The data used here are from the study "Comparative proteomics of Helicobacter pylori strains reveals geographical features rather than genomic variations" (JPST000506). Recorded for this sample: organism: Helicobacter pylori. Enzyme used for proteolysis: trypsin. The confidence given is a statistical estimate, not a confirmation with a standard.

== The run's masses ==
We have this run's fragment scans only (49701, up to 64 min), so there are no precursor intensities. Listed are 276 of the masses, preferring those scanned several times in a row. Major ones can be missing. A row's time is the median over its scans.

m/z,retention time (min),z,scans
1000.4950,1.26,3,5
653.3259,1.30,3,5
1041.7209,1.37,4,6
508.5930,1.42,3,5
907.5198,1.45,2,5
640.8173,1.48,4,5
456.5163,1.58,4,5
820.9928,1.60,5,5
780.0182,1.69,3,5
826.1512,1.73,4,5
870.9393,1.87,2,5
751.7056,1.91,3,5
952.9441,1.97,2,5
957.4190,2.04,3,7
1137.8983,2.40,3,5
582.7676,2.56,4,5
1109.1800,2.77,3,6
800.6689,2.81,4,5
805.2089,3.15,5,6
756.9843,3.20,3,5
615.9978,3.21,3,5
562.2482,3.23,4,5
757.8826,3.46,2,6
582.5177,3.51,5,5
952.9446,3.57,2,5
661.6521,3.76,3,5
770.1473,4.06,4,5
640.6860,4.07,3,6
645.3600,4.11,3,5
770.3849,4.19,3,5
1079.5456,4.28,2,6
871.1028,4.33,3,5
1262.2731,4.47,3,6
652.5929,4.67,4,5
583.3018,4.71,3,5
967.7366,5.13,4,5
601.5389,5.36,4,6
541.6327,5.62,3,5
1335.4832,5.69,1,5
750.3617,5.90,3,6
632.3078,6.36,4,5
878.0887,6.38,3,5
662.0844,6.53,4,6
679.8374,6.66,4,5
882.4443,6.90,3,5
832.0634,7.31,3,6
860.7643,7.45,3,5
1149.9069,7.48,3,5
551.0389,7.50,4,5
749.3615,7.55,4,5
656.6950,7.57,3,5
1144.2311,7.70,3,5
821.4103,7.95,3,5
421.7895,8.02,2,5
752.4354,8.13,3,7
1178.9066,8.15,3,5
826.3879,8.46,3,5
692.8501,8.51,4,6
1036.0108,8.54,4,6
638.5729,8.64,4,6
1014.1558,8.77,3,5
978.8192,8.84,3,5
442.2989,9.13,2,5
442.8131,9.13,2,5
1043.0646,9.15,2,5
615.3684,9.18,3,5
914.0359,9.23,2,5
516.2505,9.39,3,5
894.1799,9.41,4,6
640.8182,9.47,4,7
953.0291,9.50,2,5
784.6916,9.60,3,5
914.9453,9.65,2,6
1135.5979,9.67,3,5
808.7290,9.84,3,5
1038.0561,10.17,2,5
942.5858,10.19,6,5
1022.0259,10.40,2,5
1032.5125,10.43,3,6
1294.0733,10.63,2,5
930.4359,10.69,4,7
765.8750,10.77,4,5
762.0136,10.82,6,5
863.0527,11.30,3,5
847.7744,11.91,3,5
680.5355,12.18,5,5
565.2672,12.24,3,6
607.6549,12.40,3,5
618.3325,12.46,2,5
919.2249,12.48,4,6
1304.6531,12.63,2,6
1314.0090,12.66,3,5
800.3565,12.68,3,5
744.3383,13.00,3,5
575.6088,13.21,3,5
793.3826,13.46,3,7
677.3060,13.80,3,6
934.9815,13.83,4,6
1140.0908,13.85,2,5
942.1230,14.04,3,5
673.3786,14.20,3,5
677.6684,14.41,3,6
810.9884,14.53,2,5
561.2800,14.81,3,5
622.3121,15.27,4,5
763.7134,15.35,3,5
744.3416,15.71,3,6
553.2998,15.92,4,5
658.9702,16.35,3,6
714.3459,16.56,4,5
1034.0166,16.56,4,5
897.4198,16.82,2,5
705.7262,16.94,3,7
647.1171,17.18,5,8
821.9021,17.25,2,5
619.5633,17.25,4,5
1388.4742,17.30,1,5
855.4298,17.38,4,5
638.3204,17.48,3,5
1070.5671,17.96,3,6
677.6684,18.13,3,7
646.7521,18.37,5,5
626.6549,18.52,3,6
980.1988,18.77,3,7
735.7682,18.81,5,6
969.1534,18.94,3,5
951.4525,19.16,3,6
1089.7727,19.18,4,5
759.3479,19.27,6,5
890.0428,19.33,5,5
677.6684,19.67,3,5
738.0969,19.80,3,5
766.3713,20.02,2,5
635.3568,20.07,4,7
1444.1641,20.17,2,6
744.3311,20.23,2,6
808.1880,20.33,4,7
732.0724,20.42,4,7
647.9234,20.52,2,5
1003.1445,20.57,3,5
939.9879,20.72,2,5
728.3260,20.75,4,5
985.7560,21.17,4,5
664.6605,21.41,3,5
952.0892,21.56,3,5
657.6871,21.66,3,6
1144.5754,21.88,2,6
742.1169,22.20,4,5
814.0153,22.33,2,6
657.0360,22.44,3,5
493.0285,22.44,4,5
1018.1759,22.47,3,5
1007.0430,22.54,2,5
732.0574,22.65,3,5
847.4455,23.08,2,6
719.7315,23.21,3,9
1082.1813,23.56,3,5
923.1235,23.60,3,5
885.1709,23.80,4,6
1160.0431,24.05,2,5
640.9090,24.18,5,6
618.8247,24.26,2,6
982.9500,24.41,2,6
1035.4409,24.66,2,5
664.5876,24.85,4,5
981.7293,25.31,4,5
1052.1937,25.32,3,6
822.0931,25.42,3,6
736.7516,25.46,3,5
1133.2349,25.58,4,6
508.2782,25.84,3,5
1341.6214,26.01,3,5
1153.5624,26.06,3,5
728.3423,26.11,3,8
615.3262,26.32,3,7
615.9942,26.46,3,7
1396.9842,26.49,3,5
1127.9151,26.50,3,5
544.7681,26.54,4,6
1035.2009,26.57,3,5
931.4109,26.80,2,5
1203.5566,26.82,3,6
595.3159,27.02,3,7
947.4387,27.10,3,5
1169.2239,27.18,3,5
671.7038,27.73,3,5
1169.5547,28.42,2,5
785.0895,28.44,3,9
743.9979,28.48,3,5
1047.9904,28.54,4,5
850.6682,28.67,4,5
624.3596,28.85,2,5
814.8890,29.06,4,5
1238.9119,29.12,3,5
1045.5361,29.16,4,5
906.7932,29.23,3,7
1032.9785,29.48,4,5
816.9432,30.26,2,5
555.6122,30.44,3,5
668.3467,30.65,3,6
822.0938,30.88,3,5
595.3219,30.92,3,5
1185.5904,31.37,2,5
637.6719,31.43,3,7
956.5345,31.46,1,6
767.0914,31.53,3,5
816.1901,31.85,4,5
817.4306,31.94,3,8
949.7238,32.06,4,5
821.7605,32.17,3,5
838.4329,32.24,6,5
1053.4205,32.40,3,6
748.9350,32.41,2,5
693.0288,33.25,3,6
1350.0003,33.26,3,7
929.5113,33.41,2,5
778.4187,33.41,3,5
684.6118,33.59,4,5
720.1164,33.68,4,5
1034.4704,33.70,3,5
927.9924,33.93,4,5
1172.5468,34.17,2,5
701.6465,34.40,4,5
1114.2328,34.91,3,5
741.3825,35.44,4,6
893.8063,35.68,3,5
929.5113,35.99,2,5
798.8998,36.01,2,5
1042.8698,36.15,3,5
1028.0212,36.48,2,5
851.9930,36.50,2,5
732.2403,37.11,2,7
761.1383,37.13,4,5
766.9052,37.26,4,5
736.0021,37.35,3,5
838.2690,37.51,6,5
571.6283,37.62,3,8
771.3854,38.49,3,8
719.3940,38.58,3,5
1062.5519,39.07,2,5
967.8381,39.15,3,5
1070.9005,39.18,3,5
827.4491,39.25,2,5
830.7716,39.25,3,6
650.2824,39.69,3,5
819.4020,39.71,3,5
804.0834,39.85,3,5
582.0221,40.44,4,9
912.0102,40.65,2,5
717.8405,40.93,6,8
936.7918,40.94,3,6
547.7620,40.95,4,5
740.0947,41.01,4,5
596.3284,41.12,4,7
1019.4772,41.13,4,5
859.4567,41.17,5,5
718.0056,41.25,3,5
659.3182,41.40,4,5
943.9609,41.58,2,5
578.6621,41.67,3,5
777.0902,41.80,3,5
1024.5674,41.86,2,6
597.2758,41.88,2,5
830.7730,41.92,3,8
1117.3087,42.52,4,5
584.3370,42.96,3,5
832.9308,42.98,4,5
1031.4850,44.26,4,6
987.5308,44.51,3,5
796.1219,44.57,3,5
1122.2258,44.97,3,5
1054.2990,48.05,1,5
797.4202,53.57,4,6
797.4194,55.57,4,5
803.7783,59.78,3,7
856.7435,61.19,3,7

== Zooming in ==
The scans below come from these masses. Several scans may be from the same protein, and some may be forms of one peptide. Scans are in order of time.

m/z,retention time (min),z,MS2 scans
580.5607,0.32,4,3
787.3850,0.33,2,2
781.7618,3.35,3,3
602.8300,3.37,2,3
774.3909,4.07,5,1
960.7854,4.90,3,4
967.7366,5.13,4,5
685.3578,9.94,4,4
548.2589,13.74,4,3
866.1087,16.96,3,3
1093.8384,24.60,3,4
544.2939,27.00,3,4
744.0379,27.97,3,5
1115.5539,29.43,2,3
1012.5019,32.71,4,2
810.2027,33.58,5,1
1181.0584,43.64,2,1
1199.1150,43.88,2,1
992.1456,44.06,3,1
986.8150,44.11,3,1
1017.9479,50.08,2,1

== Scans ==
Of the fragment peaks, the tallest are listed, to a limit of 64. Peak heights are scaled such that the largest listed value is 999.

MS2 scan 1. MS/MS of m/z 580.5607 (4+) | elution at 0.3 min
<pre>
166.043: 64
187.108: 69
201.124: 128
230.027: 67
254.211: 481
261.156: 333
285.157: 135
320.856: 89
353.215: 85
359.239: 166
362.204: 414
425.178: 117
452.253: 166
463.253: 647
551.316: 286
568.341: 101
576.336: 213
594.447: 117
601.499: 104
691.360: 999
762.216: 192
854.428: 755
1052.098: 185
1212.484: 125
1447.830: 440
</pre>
Proposed sequence: GNLLAVVLADNSANLYDITSQK 0.90
Fragment ions: b3 at 285.16, y3 at 362.20, b5-NH3 at 452.25, y4 at 463.25, b6-NH3 at 551.32, b6 at 568.34, y5 at 576.34, y6 at 691.36, y7 at 854.43

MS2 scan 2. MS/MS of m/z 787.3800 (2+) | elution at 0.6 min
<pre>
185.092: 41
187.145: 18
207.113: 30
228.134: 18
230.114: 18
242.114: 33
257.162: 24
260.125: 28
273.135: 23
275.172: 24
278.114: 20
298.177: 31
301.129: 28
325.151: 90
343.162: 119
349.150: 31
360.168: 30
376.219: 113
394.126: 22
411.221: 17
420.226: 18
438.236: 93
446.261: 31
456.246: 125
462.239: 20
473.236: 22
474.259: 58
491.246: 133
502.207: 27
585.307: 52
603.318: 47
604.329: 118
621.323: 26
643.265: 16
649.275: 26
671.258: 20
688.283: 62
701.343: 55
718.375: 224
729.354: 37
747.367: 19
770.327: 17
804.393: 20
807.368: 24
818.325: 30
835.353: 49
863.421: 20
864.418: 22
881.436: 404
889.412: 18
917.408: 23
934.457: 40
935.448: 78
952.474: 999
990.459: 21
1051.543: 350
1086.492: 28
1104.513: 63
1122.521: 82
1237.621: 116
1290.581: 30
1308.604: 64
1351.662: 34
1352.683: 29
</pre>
Proposed sequence: KQMDSQAYFDALR via the M+1 peak 0.30
Fragment ions: b2 at 257.16, y4 at 474.26, y5-H2O at 603.32, y5 at 621.32

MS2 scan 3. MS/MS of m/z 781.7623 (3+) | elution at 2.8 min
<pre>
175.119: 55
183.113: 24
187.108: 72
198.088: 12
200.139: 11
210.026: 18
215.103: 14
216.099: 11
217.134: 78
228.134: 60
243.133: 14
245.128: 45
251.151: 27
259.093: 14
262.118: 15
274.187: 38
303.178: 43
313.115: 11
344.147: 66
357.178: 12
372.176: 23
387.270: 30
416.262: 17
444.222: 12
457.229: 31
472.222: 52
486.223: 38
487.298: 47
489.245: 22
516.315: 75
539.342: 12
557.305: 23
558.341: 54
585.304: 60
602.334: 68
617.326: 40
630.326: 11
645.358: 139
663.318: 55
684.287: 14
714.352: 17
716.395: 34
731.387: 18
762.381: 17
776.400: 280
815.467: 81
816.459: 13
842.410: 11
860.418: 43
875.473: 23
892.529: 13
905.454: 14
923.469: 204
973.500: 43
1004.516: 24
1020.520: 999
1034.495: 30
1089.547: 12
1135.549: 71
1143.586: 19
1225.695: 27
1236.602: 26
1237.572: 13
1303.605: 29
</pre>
Proposed sequence: LEELVKIGNSNAKLALEMSQR 0.90
Fragment ions: y1 at 175.12, b2 at 243.13, y2 at 303.18, b3 at 372.18

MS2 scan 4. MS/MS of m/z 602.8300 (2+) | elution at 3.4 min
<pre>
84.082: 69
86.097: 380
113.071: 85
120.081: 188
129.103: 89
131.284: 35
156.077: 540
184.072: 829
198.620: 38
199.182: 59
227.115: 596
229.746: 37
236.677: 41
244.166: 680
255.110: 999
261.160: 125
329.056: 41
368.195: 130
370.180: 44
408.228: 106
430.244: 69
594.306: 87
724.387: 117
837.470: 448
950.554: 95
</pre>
Proposed sequence: no confident match

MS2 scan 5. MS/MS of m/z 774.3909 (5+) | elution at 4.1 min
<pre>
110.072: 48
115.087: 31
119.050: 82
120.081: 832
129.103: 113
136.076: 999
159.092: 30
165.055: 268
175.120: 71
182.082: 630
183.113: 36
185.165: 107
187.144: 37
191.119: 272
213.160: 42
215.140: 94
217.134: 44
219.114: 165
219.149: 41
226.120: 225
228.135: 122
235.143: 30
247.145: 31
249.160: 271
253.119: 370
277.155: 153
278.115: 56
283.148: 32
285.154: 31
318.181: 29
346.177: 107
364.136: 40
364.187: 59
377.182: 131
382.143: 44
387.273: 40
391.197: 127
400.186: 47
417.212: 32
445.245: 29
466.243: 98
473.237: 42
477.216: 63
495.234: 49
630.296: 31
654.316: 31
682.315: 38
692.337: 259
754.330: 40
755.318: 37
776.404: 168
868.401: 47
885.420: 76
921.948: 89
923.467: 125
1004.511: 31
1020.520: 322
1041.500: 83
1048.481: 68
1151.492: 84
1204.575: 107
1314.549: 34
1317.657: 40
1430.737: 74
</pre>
Proposed sequence: NWMIHPYVYLIPQVGTLPGFKVEYDTNPEFSGR 0.90
Fragment ions: imm(H) at 110.07, imm(F) at 120.08, imm(Y) at 136.08, imm(W) at 159.09, y1 at 175.12, y4 at 466.24, a5 at 654.32, b5 at 682.32, y6 at 692.34, y16²⁺ at 921.95, b8 at 1041.50, b9 at 1204.58, y11 at 1314.55, b10 at 1317.66, b11 at 1430.74

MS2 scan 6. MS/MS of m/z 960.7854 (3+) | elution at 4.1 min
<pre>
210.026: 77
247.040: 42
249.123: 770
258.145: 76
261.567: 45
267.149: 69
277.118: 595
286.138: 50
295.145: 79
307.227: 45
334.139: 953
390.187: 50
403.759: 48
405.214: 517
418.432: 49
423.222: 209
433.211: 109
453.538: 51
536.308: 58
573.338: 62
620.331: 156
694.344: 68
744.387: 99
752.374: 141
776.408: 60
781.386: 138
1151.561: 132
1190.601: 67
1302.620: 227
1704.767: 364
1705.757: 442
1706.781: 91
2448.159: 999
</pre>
Proposed sequence: FEGVFFAIGAHPYDVESFDESLFEK 0.90
Fragment ions: a2 at 249.12, y2-H2O at 258.15, internal-FF-CO at 267.15, b2 at 277.12, internal-EGV at 286.14, internal-FF at 295.15, b3 at 334.14, y3-H2O at 405.21, y3 at 423.22, b4 at 433.21, y4 at 536.31, y6 at 752.37, y23²⁺ at 1302.62, y14 at 1704.77, y14 isotope at 1705.76, y21 at 2448.16

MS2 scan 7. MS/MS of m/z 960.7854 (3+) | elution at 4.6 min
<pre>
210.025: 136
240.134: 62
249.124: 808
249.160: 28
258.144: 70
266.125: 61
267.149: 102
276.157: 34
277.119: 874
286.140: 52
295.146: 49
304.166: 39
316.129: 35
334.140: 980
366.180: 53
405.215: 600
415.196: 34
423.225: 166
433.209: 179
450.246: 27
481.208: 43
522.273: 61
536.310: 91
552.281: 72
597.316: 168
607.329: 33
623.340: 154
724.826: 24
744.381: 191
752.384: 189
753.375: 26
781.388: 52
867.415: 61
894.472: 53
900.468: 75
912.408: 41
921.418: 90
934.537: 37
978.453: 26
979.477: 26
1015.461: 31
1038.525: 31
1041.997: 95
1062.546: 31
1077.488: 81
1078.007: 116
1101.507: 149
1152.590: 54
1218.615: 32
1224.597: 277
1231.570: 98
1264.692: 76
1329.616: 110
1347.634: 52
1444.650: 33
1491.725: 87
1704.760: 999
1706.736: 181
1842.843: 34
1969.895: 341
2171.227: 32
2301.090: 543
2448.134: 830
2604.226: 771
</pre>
The same precursor as scan 6. Recurring here: that scan's b2, b3, b4, y3, y4, y6, y14 and y21.
Proposed sequence: FEGVFFAIGAHPYDVESFDESLFEK 0.99
Fragment ions: a2 at 249.12, y2-H2O at 258.14, internal-GAH at 266.13, internal-FF-CO at 267.15, y2 at 276.16, b2 at 277.12, internal-EGV at 286.14, internal-FF at 295.15, internal-GVF at 304.17, b3-H2O at 316.13, b3 at 334.14, internal-FFA at 366.18, y3-H2O at 405.22, b4-H2O at 415.20, y3 at 423.23, b4 at 433.21, y4 at 536.31, y5 at 623.34, y6 at 752.38, y7 at 867.42, y15-H2O²⁺ at 912.41, y15²⁺ at 921.42, y18²⁺ at 1042.00, y19²⁺ at 1077.49, y9 at 1101.51, y21²⁺ at 1224.60, y11 at 1329.62, y12 at 1444.65, y14 at 1704.76, y17 at 1969.90, y20 at 2301.09, y21 at 2448.13, y23 at 2604.23

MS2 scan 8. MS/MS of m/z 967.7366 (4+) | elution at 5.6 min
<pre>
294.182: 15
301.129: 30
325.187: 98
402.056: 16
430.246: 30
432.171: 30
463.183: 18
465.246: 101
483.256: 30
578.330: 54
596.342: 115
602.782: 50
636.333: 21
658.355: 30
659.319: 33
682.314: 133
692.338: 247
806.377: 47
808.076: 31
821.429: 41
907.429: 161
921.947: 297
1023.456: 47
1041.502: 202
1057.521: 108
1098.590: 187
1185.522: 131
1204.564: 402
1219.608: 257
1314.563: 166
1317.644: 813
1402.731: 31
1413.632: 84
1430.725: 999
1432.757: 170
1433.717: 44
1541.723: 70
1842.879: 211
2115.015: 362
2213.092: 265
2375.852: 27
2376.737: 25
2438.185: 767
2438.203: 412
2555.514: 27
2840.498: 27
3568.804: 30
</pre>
The same neutral mass as scan 5, at another charge, but 2 min later. Recurring here: that scan's b5, b8, b9, b10, b11, y6, y11 and y16²⁺.
Proposed sequence: NWMIHPYVYLIPQVGTLPGFKVEYDTNPEFSGR 0.99
Fragment ions: b2 at 301.13, internal-PQV at 325.19, internal-PGFK at 430.25, b3 at 432.17, internal-PQVGT at 483.26, internal-PQVGTL at 596.34, b9²⁺ at 602.78, internal-PGFKVE at 658.36, b10²⁺ at 659.32, b5 at 682.31, y6 at 692.34, y7 at 806.38, y8 at 907.43, y16²⁺ at 921.95, b8 at 1041.50, y19²⁺ at 1057.52, y10 at 1185.52, b9 at 1204.56, y22²⁺ at 1219.61, y11 at 1314.56, b10 at 1317.64, a11 at 1402.73, y12 at 1413.63, b11 at 1430.73, y13 at 1541.72, y16 at 1842.88, y20 at 2213.09, y22 at 2438.20

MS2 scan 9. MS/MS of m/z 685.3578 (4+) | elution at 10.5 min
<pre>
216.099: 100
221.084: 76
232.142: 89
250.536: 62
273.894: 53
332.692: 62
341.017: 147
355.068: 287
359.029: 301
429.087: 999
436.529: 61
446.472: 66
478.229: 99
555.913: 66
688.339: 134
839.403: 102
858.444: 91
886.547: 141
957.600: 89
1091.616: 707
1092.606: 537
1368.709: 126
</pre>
Proposed sequence: LDQYYGVLAFVTNYPNLYDTLKK 0.60
Fragment ions: internal-VTNY at 478.23, b7 at 839.40, y14²⁺ at 858.44, y9 at 1091.62, y11 at 1368.71

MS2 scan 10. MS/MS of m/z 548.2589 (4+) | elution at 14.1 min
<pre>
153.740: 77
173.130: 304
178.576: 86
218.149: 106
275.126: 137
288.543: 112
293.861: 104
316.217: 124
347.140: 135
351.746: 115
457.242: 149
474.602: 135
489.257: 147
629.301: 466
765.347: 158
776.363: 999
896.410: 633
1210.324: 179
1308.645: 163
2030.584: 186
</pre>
Proposed sequence: HHTLFEMLGNFSFGDYFK 0.90
Fragment ions: b2 at 275.13, y3 at 457.24, b4 at 489.26, y5 at 629.30, y6 at 776.36, b7 at 896.41

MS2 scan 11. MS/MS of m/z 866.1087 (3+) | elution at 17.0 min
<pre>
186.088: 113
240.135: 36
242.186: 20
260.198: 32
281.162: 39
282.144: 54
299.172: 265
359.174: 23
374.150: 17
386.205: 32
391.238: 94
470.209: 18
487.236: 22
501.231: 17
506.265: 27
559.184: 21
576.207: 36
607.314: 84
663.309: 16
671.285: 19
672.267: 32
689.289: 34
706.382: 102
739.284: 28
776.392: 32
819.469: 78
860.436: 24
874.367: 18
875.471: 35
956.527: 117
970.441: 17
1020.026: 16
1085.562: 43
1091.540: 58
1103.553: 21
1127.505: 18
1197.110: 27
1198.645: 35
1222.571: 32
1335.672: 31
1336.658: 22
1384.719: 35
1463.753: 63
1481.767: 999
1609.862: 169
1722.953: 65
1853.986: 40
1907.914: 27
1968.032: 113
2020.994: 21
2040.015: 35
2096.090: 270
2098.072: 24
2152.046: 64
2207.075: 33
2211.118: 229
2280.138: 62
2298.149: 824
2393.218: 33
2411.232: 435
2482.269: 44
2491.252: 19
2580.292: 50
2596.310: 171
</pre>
Proposed sequence: NALSDGANMLKPGELEHLVTDMLK 0.75
Fragment ions: b2 at 186.09, y2-H2O at 242.19, y2 at 260.20, b3-H2O at 281.16, b3-NH3 at 282.14, b3 at 299.17, internal-NML at 359.17, internal-GANM at 374.15, b4 at 386.21, y3 at 391.24, b5 at 501.23, y4 at 506.27, y5 at 607.31, internal-PGELEH at 663.31, y6 at 706.38, y7 at 819.47, p-NH3³⁺ at 860.44, b9 at 874.37, y8 at 956.53, y9 at 1085.56, b21²⁺ at 1103.55, y22-H2O²⁺ at 1197.11, y10 at 1198.65, y12 at 1384.72, y13-H2O at 1463.75, y13 at 1481.77, y14 at 1609.86, y15 at 1722.95, y16 at 1853.99, y17 at 1968.03, y19 at 2096.09, y20 at 2211.12, y21-H2O at 2280.14, y21 at 2298.15, y22-H2O at 2393.22, y22 at 2411.23, y23 at 2482.27, p at 2596.31

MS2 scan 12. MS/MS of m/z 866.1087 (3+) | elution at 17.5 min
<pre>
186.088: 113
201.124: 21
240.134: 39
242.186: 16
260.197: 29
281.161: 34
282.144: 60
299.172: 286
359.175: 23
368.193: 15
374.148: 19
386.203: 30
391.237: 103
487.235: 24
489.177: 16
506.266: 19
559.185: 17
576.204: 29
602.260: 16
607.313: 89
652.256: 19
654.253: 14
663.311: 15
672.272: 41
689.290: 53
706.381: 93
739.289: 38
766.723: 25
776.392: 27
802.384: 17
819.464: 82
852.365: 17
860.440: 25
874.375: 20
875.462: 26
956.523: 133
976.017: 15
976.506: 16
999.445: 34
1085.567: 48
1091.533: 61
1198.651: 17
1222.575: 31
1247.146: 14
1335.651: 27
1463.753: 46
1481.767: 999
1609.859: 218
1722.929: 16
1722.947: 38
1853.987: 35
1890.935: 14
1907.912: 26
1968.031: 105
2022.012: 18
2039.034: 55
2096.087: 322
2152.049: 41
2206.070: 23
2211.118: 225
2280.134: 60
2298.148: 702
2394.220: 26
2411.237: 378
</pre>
Proposed sequence: NALSDGANMLKPGELEHLVTDMLK 0.75
Fragment ions: b2 at 186.09, internal-LS at 201.12, y2-H2O at 242.19, y2 at 260.20, b3-H2O at 281.16, b3-NH3 at 282.14, b3 at 299.17, internal-NML at 359.18, b4-H2O at 368.19, internal-GANM at 374.15, b4 at 386.20, y3 at 391.24, y4 at 506.27, y5 at 607.31, internal-PGELEH at 663.31, y6 at 706.38, y21³⁺ at 766.72, y7 at 819.46, p-NH3³⁺ at 860.44, b9 at 874.38, y8 at 956.52, y9 at 1085.57, y10 at 1198.65, y13-H2O at 1463.75, y13 at 1481.77, y14 at 1609.86, y15 at 1722.95, y16 at 1853.99, b18 at 1890.94, y17 at 1968.03, y19 at 2096.09, b21 at 2206.07, y20 at 2211.12, y21-H2O at 2280.13, y21 at 2298.15, y22-NH3 at 2394.22, y22 at 2411.24

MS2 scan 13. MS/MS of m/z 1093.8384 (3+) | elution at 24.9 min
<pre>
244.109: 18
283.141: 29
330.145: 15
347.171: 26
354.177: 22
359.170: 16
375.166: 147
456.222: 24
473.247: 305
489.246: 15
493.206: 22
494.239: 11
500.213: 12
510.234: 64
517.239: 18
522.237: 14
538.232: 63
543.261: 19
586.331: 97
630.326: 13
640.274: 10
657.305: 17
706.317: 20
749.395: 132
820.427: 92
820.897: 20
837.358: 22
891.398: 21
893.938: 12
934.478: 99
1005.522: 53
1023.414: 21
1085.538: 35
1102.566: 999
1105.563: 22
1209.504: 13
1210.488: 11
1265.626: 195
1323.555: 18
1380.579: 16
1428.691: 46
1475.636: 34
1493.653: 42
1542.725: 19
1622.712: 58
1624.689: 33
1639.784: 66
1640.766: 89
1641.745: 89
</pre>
Proposed sequence: GLGWEYMGEWNGLFPNYYPANAYLPGGSR 0.50; or GIGWEYMGEWNGLFPNYYPANAYLPGGSR 0.50
Fragment ions, assuming the first: internal-GW at 244.11, internal-PAN at 283.14, internal-PANA at 354.18, y4-NH3 at 359.17, internal-PNY at 375.17, y5-NH3 at 456.22, y5 at 473.25, internal-PANAY at 517.24, internal-FPNY at 522.24, internal-PNYY at 538.23, b5 at 543.26, y6 at 586.33, internal-PANAYL at 630.33, b6 at 706.32, y7 at 749.40, y8 at 820.43, b7 at 837.36, y16²⁺ at 893.94, y9 at 934.48, y10 at 1005.52, b9 at 1023.41, y11-NH3 at 1085.54, y11 at 1102.57, b10 at 1209.50, y12 at 1265.63, b11 at 1323.56, b12 at 1380.58, y13 at 1428.69, b13-H2O at 1475.64, b13 at 1493.65, y14 at 1542.73, b14-H2O at 1622.71, y15 at 1639.78

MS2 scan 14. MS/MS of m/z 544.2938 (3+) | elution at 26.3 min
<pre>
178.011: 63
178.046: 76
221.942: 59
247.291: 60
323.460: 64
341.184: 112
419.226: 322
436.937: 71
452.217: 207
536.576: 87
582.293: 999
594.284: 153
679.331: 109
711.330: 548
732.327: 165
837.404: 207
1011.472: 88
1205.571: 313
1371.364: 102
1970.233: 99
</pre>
Proposed sequence: AKVIYASSAGVYGNTK via the M+2 peak 0.60
Fragment ions: y6²⁺ at 341.18, y4 at 419.23, y5 at 582.29

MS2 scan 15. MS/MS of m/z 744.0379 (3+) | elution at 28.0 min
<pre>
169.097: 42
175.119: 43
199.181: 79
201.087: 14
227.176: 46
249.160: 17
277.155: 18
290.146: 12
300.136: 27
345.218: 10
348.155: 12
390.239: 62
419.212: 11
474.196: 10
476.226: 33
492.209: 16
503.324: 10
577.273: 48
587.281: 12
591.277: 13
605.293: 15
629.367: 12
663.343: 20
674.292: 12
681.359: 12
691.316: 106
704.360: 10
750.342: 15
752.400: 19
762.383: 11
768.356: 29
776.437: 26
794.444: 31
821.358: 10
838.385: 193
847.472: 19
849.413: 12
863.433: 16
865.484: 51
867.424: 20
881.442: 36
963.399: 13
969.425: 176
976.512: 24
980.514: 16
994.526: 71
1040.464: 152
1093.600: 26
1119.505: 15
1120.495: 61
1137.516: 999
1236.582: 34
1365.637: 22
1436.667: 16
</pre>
Proposed sequence: IIYLGSFAEVPAMFNTWDR 0.99
Fragment ions: internal-PA at 169.10, y1 at 175.12, a2 at 199.18, internal-AE at 201.09, b2 at 227.18, internal-IY-CO at 249.16, internal-IY at 277.16, y2 at 290.15, internal-PAM at 300.14, internal-FAE at 348.16, b3 at 390.24, y3 at 476.23, b4 at 503.32, y4 at 577.27, b6-H2O at 629.37, y5-NH3 at 674.29, y5 at 691.32, b7-H2O at 776.44, b7 at 794.44, y6-NH3 at 821.36, y6 at 838.39, b8-H2O at 847.47, b8 at 865.48, y7 at 969.43, b9-H2O at 976.51, b9 at 994.53, y8 at 1040.46, b10 at 1093.60, y9-H2O at 1119.51, y9-NH3 at 1120.50, y9 at 1137.52, y10 at 1236.58, y11 at 1365.64, y12 at 1436.67

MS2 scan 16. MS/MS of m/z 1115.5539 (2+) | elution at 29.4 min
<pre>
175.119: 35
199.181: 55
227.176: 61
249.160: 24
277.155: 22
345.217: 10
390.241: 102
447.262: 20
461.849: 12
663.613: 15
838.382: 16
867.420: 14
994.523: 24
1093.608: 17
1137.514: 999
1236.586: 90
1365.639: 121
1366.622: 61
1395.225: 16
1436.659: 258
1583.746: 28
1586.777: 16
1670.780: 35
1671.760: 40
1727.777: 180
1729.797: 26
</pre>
The same neutral mass as scan 15, at another charge. The peaks in common include that scan's b9, b10, y1, y6, y9, y10, y11 and y12.
Proposed sequence: IIYLGSFAEVPAMFNTWDR 0.99
Fragment ions: y1 at 175.12, a2 at 199.18, b2 at 227.18, internal-IY-CO at 249.16, internal-IY at 277.16, b3 at 390.24, internal-IYLG at 447.26, y6 at 838.38, b9 at 994.52, b10 at 1093.61, y9 at 1137.51, y10 at 1236.59, y11 at 1365.64, y12 at 1436.66, y13 at 1583.75, y14 at 1670.78, y15 at 1727.78

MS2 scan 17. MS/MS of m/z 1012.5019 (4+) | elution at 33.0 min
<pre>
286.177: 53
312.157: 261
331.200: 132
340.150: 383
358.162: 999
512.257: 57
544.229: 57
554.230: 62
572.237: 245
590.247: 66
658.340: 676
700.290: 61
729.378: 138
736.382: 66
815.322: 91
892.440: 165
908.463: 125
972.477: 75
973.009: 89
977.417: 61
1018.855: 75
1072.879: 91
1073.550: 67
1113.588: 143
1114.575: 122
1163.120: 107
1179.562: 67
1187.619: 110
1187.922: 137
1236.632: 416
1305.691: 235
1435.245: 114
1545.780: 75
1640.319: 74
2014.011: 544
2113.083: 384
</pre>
Proposed sequence: EDIMTQNYALMQHFVLVAQGMRPPVGEVYAPTESPK 0.90
Fragment ions: y3 at 331.20, b3-H2O at 340.15, b3 at 358.16, b5-H2O at 572.24, b5 at 590.25, y6 at 658.34, b6-H2O at 700.29, y7 at 729.38, b7-NH3 at 815.32, y8 at 892.44, b8-H2O at 977.42, y21²⁺ at 1113.59, y22²⁺ at 1163.12, y19 at 2014.01, y20 at 2113.08

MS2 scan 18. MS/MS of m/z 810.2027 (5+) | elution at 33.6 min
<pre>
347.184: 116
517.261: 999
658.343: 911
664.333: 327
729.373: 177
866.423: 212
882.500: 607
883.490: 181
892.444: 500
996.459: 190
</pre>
The same neutral mass as scan 17, in a different charge state. Recurring here: scan 17's y6, y7 and y8.
Proposed sequence: EDIMTQNYALMQHFVLVAQGMRPPVGEVYAPTESPK 0.60
Fragment ions: y6 at 658.34, y7 at 729.37, y8 at 892.44

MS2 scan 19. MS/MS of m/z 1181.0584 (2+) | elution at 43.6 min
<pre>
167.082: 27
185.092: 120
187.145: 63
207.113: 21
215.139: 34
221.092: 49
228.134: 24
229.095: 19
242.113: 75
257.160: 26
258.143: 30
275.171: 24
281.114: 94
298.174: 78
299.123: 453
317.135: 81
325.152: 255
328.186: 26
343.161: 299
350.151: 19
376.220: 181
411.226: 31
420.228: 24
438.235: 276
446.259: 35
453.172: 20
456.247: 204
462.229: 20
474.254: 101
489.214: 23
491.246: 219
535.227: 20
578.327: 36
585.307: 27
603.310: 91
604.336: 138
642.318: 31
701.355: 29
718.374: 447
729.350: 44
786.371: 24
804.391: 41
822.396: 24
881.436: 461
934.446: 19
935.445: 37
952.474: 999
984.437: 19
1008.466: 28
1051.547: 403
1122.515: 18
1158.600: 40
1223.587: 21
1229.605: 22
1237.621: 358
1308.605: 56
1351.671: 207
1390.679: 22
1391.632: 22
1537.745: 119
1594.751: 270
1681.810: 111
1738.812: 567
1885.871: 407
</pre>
Proposed sequence: SATTLFGSGWNWATYNLDTQK 0.55; or SATTLFGSGWNWTAYNLDTQK 0.40
Fragment ions, assuming the first: b3-H2O at 242.11, y2-H2O at 257.16, y2-NH3 at 258.14, y2 at 275.17, b4-H2O at 343.16, y3 at 376.22, a5 at 446.26, b5-H2O at 456.25, b5 at 474.25, y4 at 491.25, b6-H2O at 603.31, y5 at 604.34, y6-NH3 at 701.36, y6 at 718.37, b9-H2O at 804.39, b9 at 822.40, y7 at 881.44, y16-H2O²⁺ at 935.45, b10 at 1008.47, b11 at 1122.52, b12 at 1308.61

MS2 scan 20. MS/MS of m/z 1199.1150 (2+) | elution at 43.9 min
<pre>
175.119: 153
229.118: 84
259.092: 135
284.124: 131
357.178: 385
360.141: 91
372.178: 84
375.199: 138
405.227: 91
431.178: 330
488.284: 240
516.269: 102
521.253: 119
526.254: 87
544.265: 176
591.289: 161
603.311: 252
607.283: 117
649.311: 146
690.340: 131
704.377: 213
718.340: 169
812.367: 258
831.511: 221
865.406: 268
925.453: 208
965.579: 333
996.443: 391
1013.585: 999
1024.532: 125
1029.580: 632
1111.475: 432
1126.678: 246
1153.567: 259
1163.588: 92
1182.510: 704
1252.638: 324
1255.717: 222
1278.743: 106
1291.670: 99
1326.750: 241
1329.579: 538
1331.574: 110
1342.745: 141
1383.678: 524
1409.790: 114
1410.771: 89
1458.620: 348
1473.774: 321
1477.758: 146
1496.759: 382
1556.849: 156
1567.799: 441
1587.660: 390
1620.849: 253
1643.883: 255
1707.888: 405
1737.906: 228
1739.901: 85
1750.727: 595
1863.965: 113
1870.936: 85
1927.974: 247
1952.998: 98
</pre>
Proposed sequence: VEQIGYSFM[Oxidation]AEIPLVIADVMR 0.99
Fragment ions: y1 at 175.12, b2 at 229.12, b3 at 357.18, y3 at 405.23, y5 at 591.29, b6 at 690.34, y6 at 704.38, y9 at 1013.59, y10 at 1126.68, y11 at 1255.72, y12 at 1326.75, y13-CH4SO at 1409.79, y13 at 1473.77, y14-CH4SO at 1556.85, y14 at 1620.85, y15-CH4SO at 1643.88, y15 at 1707.89, y17-CH4SO at 1863.97, y16 at 1870.94, y17 at 1927.97

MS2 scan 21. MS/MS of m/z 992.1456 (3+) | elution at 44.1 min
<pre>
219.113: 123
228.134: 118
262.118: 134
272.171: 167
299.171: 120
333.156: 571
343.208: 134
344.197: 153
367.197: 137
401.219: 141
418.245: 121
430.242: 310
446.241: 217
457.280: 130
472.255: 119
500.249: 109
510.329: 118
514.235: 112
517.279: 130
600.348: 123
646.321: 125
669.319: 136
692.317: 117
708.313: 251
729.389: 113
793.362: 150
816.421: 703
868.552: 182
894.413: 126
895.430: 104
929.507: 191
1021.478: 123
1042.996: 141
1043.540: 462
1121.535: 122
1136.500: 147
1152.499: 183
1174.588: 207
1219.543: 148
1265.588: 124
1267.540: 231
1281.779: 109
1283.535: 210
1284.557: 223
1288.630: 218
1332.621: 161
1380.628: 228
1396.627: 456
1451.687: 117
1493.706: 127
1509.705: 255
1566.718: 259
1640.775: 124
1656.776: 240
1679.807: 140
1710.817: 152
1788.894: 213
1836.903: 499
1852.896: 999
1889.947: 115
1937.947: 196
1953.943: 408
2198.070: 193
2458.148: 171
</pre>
Proposed sequence: AFNLAEMLMTPVFLLMDETVGHM[Oxidation]YGK 0.80; or AFNLAEMLMTPVFLLM[Oxidation]DETVGHMYGK 0.10
Fragment ions, assuming the first: b2 at 219.11, internal-NL at 228.13, internal-FN at 262.12, internal-NLA at 299.17, b3 at 333.16, internal-PVF at 344.20, y3 at 367.20, a4 at 418.25, b4 at 446.24, internal-PVFL at 457.28, b5-NH3 at 500.25, y4 at 514.24, b5 at 517.28, b6 at 646.32, y6 at 708.31, b9 at 1021.48, y18²⁺ at 1043.00, y10 at 1152.50, y11-CH4SO at 1219.54, y11 at 1283.54, y12-CH4SO at 1332.62, y12 at 1396.63, y13 at 1509.71, y14 at 1656.78, y16-CH4SO at 1788.89, y16 at 1852.90, y17-CH4SO at 1889.95, b17 at 1937.95, y17 at 1953.94, y19 at 2198.07, y21 at 2458.15

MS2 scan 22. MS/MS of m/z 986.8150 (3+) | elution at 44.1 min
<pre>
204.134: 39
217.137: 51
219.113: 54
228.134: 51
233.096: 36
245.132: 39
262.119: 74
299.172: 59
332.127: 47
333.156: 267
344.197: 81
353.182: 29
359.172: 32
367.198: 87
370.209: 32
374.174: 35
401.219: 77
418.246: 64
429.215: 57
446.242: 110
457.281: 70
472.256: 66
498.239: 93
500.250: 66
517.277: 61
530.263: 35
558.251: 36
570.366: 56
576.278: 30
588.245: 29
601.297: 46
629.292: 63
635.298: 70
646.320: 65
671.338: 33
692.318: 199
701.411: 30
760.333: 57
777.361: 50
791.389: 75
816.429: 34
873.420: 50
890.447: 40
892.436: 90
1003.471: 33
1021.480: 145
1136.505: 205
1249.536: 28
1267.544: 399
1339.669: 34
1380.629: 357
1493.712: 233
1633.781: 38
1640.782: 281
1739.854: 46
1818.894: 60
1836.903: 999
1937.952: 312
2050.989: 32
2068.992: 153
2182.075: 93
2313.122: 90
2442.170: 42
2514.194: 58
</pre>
Proposed sequence: AFNLAEMLMTPVFLLMDETVGHMYGK 0.99
Fragment ions: y2 at 204.13, internal-ML-CO at 217.14, b2 at 219.11, internal-NL at 228.13, internal-MT at 233.10, internal-ML at 245.13, internal-FN at 262.12, internal-NLA at 299.17, internal-AEM at 332.13, b3 at 333.16, internal-PVF at 344.20, y3 at 367.20, internal-EML at 374.17, a4 at 418.25, b4-NH3 at 429.22, b4 at 446.24, internal-PVFL at 457.28, y4 at 498.24, b5-NH3 at 500.25, b5 at 517.28, internal-PVFLL at 570.37, b6-NH3 at 629.29, y5 at 635.30, b6 at 646.32, y6 at 692.32, internal-PVFLLM at 701.41, b7-NH3 at 760.33, b7 at 777.36, y7 at 791.39, b8-NH3 at 873.42, b8 at 890.45, y8 at 892.44, b9-H2O at 1003.47, b9 at 1021.48, y10 at 1136.51, y11-H2O at 1249.54, y11 at 1267.54, y12 at 1380.63, y13 at 1493.71, y14 at 1640.78, y15 at 1739.85, y16-H2O at 1818.89, y16 at 1836.90, b17 at 1937.95, y18-H2O at 2050.99, y18 at 2068.99, y19 at 2182.08, y20 at 2313.12, y21 at 2442.17

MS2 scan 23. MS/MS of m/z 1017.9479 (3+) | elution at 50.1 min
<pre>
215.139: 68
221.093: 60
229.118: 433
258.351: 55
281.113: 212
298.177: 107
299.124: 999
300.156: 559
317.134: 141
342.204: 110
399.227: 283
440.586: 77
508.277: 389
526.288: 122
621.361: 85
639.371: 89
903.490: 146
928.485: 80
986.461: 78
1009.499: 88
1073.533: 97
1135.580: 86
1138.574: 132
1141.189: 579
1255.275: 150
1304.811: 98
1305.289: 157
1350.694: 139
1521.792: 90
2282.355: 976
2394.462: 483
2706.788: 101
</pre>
Proposed sequence: DILTTLLPFLVLFLIFYFLIVRPQR via the M+1 peak 0.60
Fragment ions: b2 at 229.12, b3 at 342.20, b5-H2O at 526.29, b6-H2O at 639.37, y18²⁺ at 1141.19, y21²⁺ at 1304.81, y19 at 2394.46

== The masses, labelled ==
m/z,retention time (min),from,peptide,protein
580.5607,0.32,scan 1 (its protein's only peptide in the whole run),GNLLAVVLADNSANLYDITSQK,pgbB (rests on one peptide)
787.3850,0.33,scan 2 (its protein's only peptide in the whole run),KQMDSQAYFDALR via the M+1 peak (only a guess),"Flagellar protein (A0A2T6V8B6), if the peptide is right (rests on one peptide)"
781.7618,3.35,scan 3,LEELVKIGNSNAKLALEMSQR,HlyC/CorC family transporter (A0A7Z6SQH6)
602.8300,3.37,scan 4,unlabelled,-
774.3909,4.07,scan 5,NWMIHPYVYLIPQVGTLPGFKVEYDTNPEFSGR,a variant or close relative of Outer membrane beta-barrel protein HofC (A0A1Q9JBT2)
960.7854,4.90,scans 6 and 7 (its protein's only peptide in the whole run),FEGVFFAIGAHPYDVESFDESLFEK,ycfH (rests on one peptide)
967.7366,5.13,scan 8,NWMIHPYVYLIPQVGTLPGFKVEYDTNPEFSGR,a variant or close relative of Outer membrane beta-barrel protein HofC (A0A1Q9JBT2)
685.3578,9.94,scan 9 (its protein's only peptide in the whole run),LDQYYGVLAFVTNYPNLYDTLKK (uncertain),"Conserved hypothetical secreted protein (A5JGL6), if the peptide is right (rests on one peptide)"
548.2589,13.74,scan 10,HHTLFEMLGNFSFGDYFK,alaS
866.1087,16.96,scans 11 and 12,NALSDGANMLKPGELEHLVTDMLK (uncertain),-
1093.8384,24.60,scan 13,GLGWEYMGEWNGLFPNYYPANAYLPGGSR (I or L uncertain),Outer membrane beta-barrel protein HofC (A0A1Q9JBT2)
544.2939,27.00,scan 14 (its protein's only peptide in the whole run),AKVIYASSAGVYGNTK via the M+2 peak (uncertain),"ADP-glyceromanno-heptose 6-epimerase (A0AAX0RJV6), if the peptide is right (rests on one peptide)"
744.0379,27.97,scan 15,IIYLGSFAEVPAMFNTWDR,ABC transporter substrate-binding protein (A0AAE7TS00)
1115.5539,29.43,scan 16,IIYLGSFAEVPAMFNTWDR,ABC transporter substrate-binding protein (A0AAE7TS00)
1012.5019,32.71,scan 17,EDIMTQNYALMQHFVLVAQGMRPPVGEVYAPTESPK,nuoD
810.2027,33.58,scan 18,EDIMTQNYALMQHFVLVAQGMRPPVGEVYAPTESPK (uncertain),"nuoD, if the peptide is right"
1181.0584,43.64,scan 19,SATTLFGSGWNWATYNLDTQK (uncertain),"a variant or close relative of sodB, if the peptide is right"
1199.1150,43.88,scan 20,VEQIGYSFM[Oxidation]AEIPLVIADVMR,2-oxoglutarate synthase subunit alpha (A0A7K1P0Y5)
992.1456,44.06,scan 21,AFNLAEMLMTPVFLLMDETVGHM[Oxidation]YGK (site uncertain),2-oxoglutarate synthase subunit alpha (A0A7K1P0Y5)
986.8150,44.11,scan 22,AFNLAEMLMTPVFLLMDETVGHMYGK,2-oxoglutarate synthase subunit alpha (A0A7K1P0Y5)
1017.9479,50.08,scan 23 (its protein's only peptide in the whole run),DILTTLLPFLVLFLIFYFLIVRPQR via the M+1 peak (uncertain),"yajC, if the peptide is right (rests on one peptide)"

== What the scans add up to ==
- Scans 5, 8 and 13: 2 peptides of Outer membrane beta-barrel protein HofC (BIZ48_07650, A0A1Q9JBT2) or of its close relatives.
- Scans 20, 21 and 22: 2 peptides of 2-oxoglutarate synthase subunit alpha (F7218_05775, A0A7K1P0Y5). These scans cover residues 86-106 and 153-178 of its 375 residues.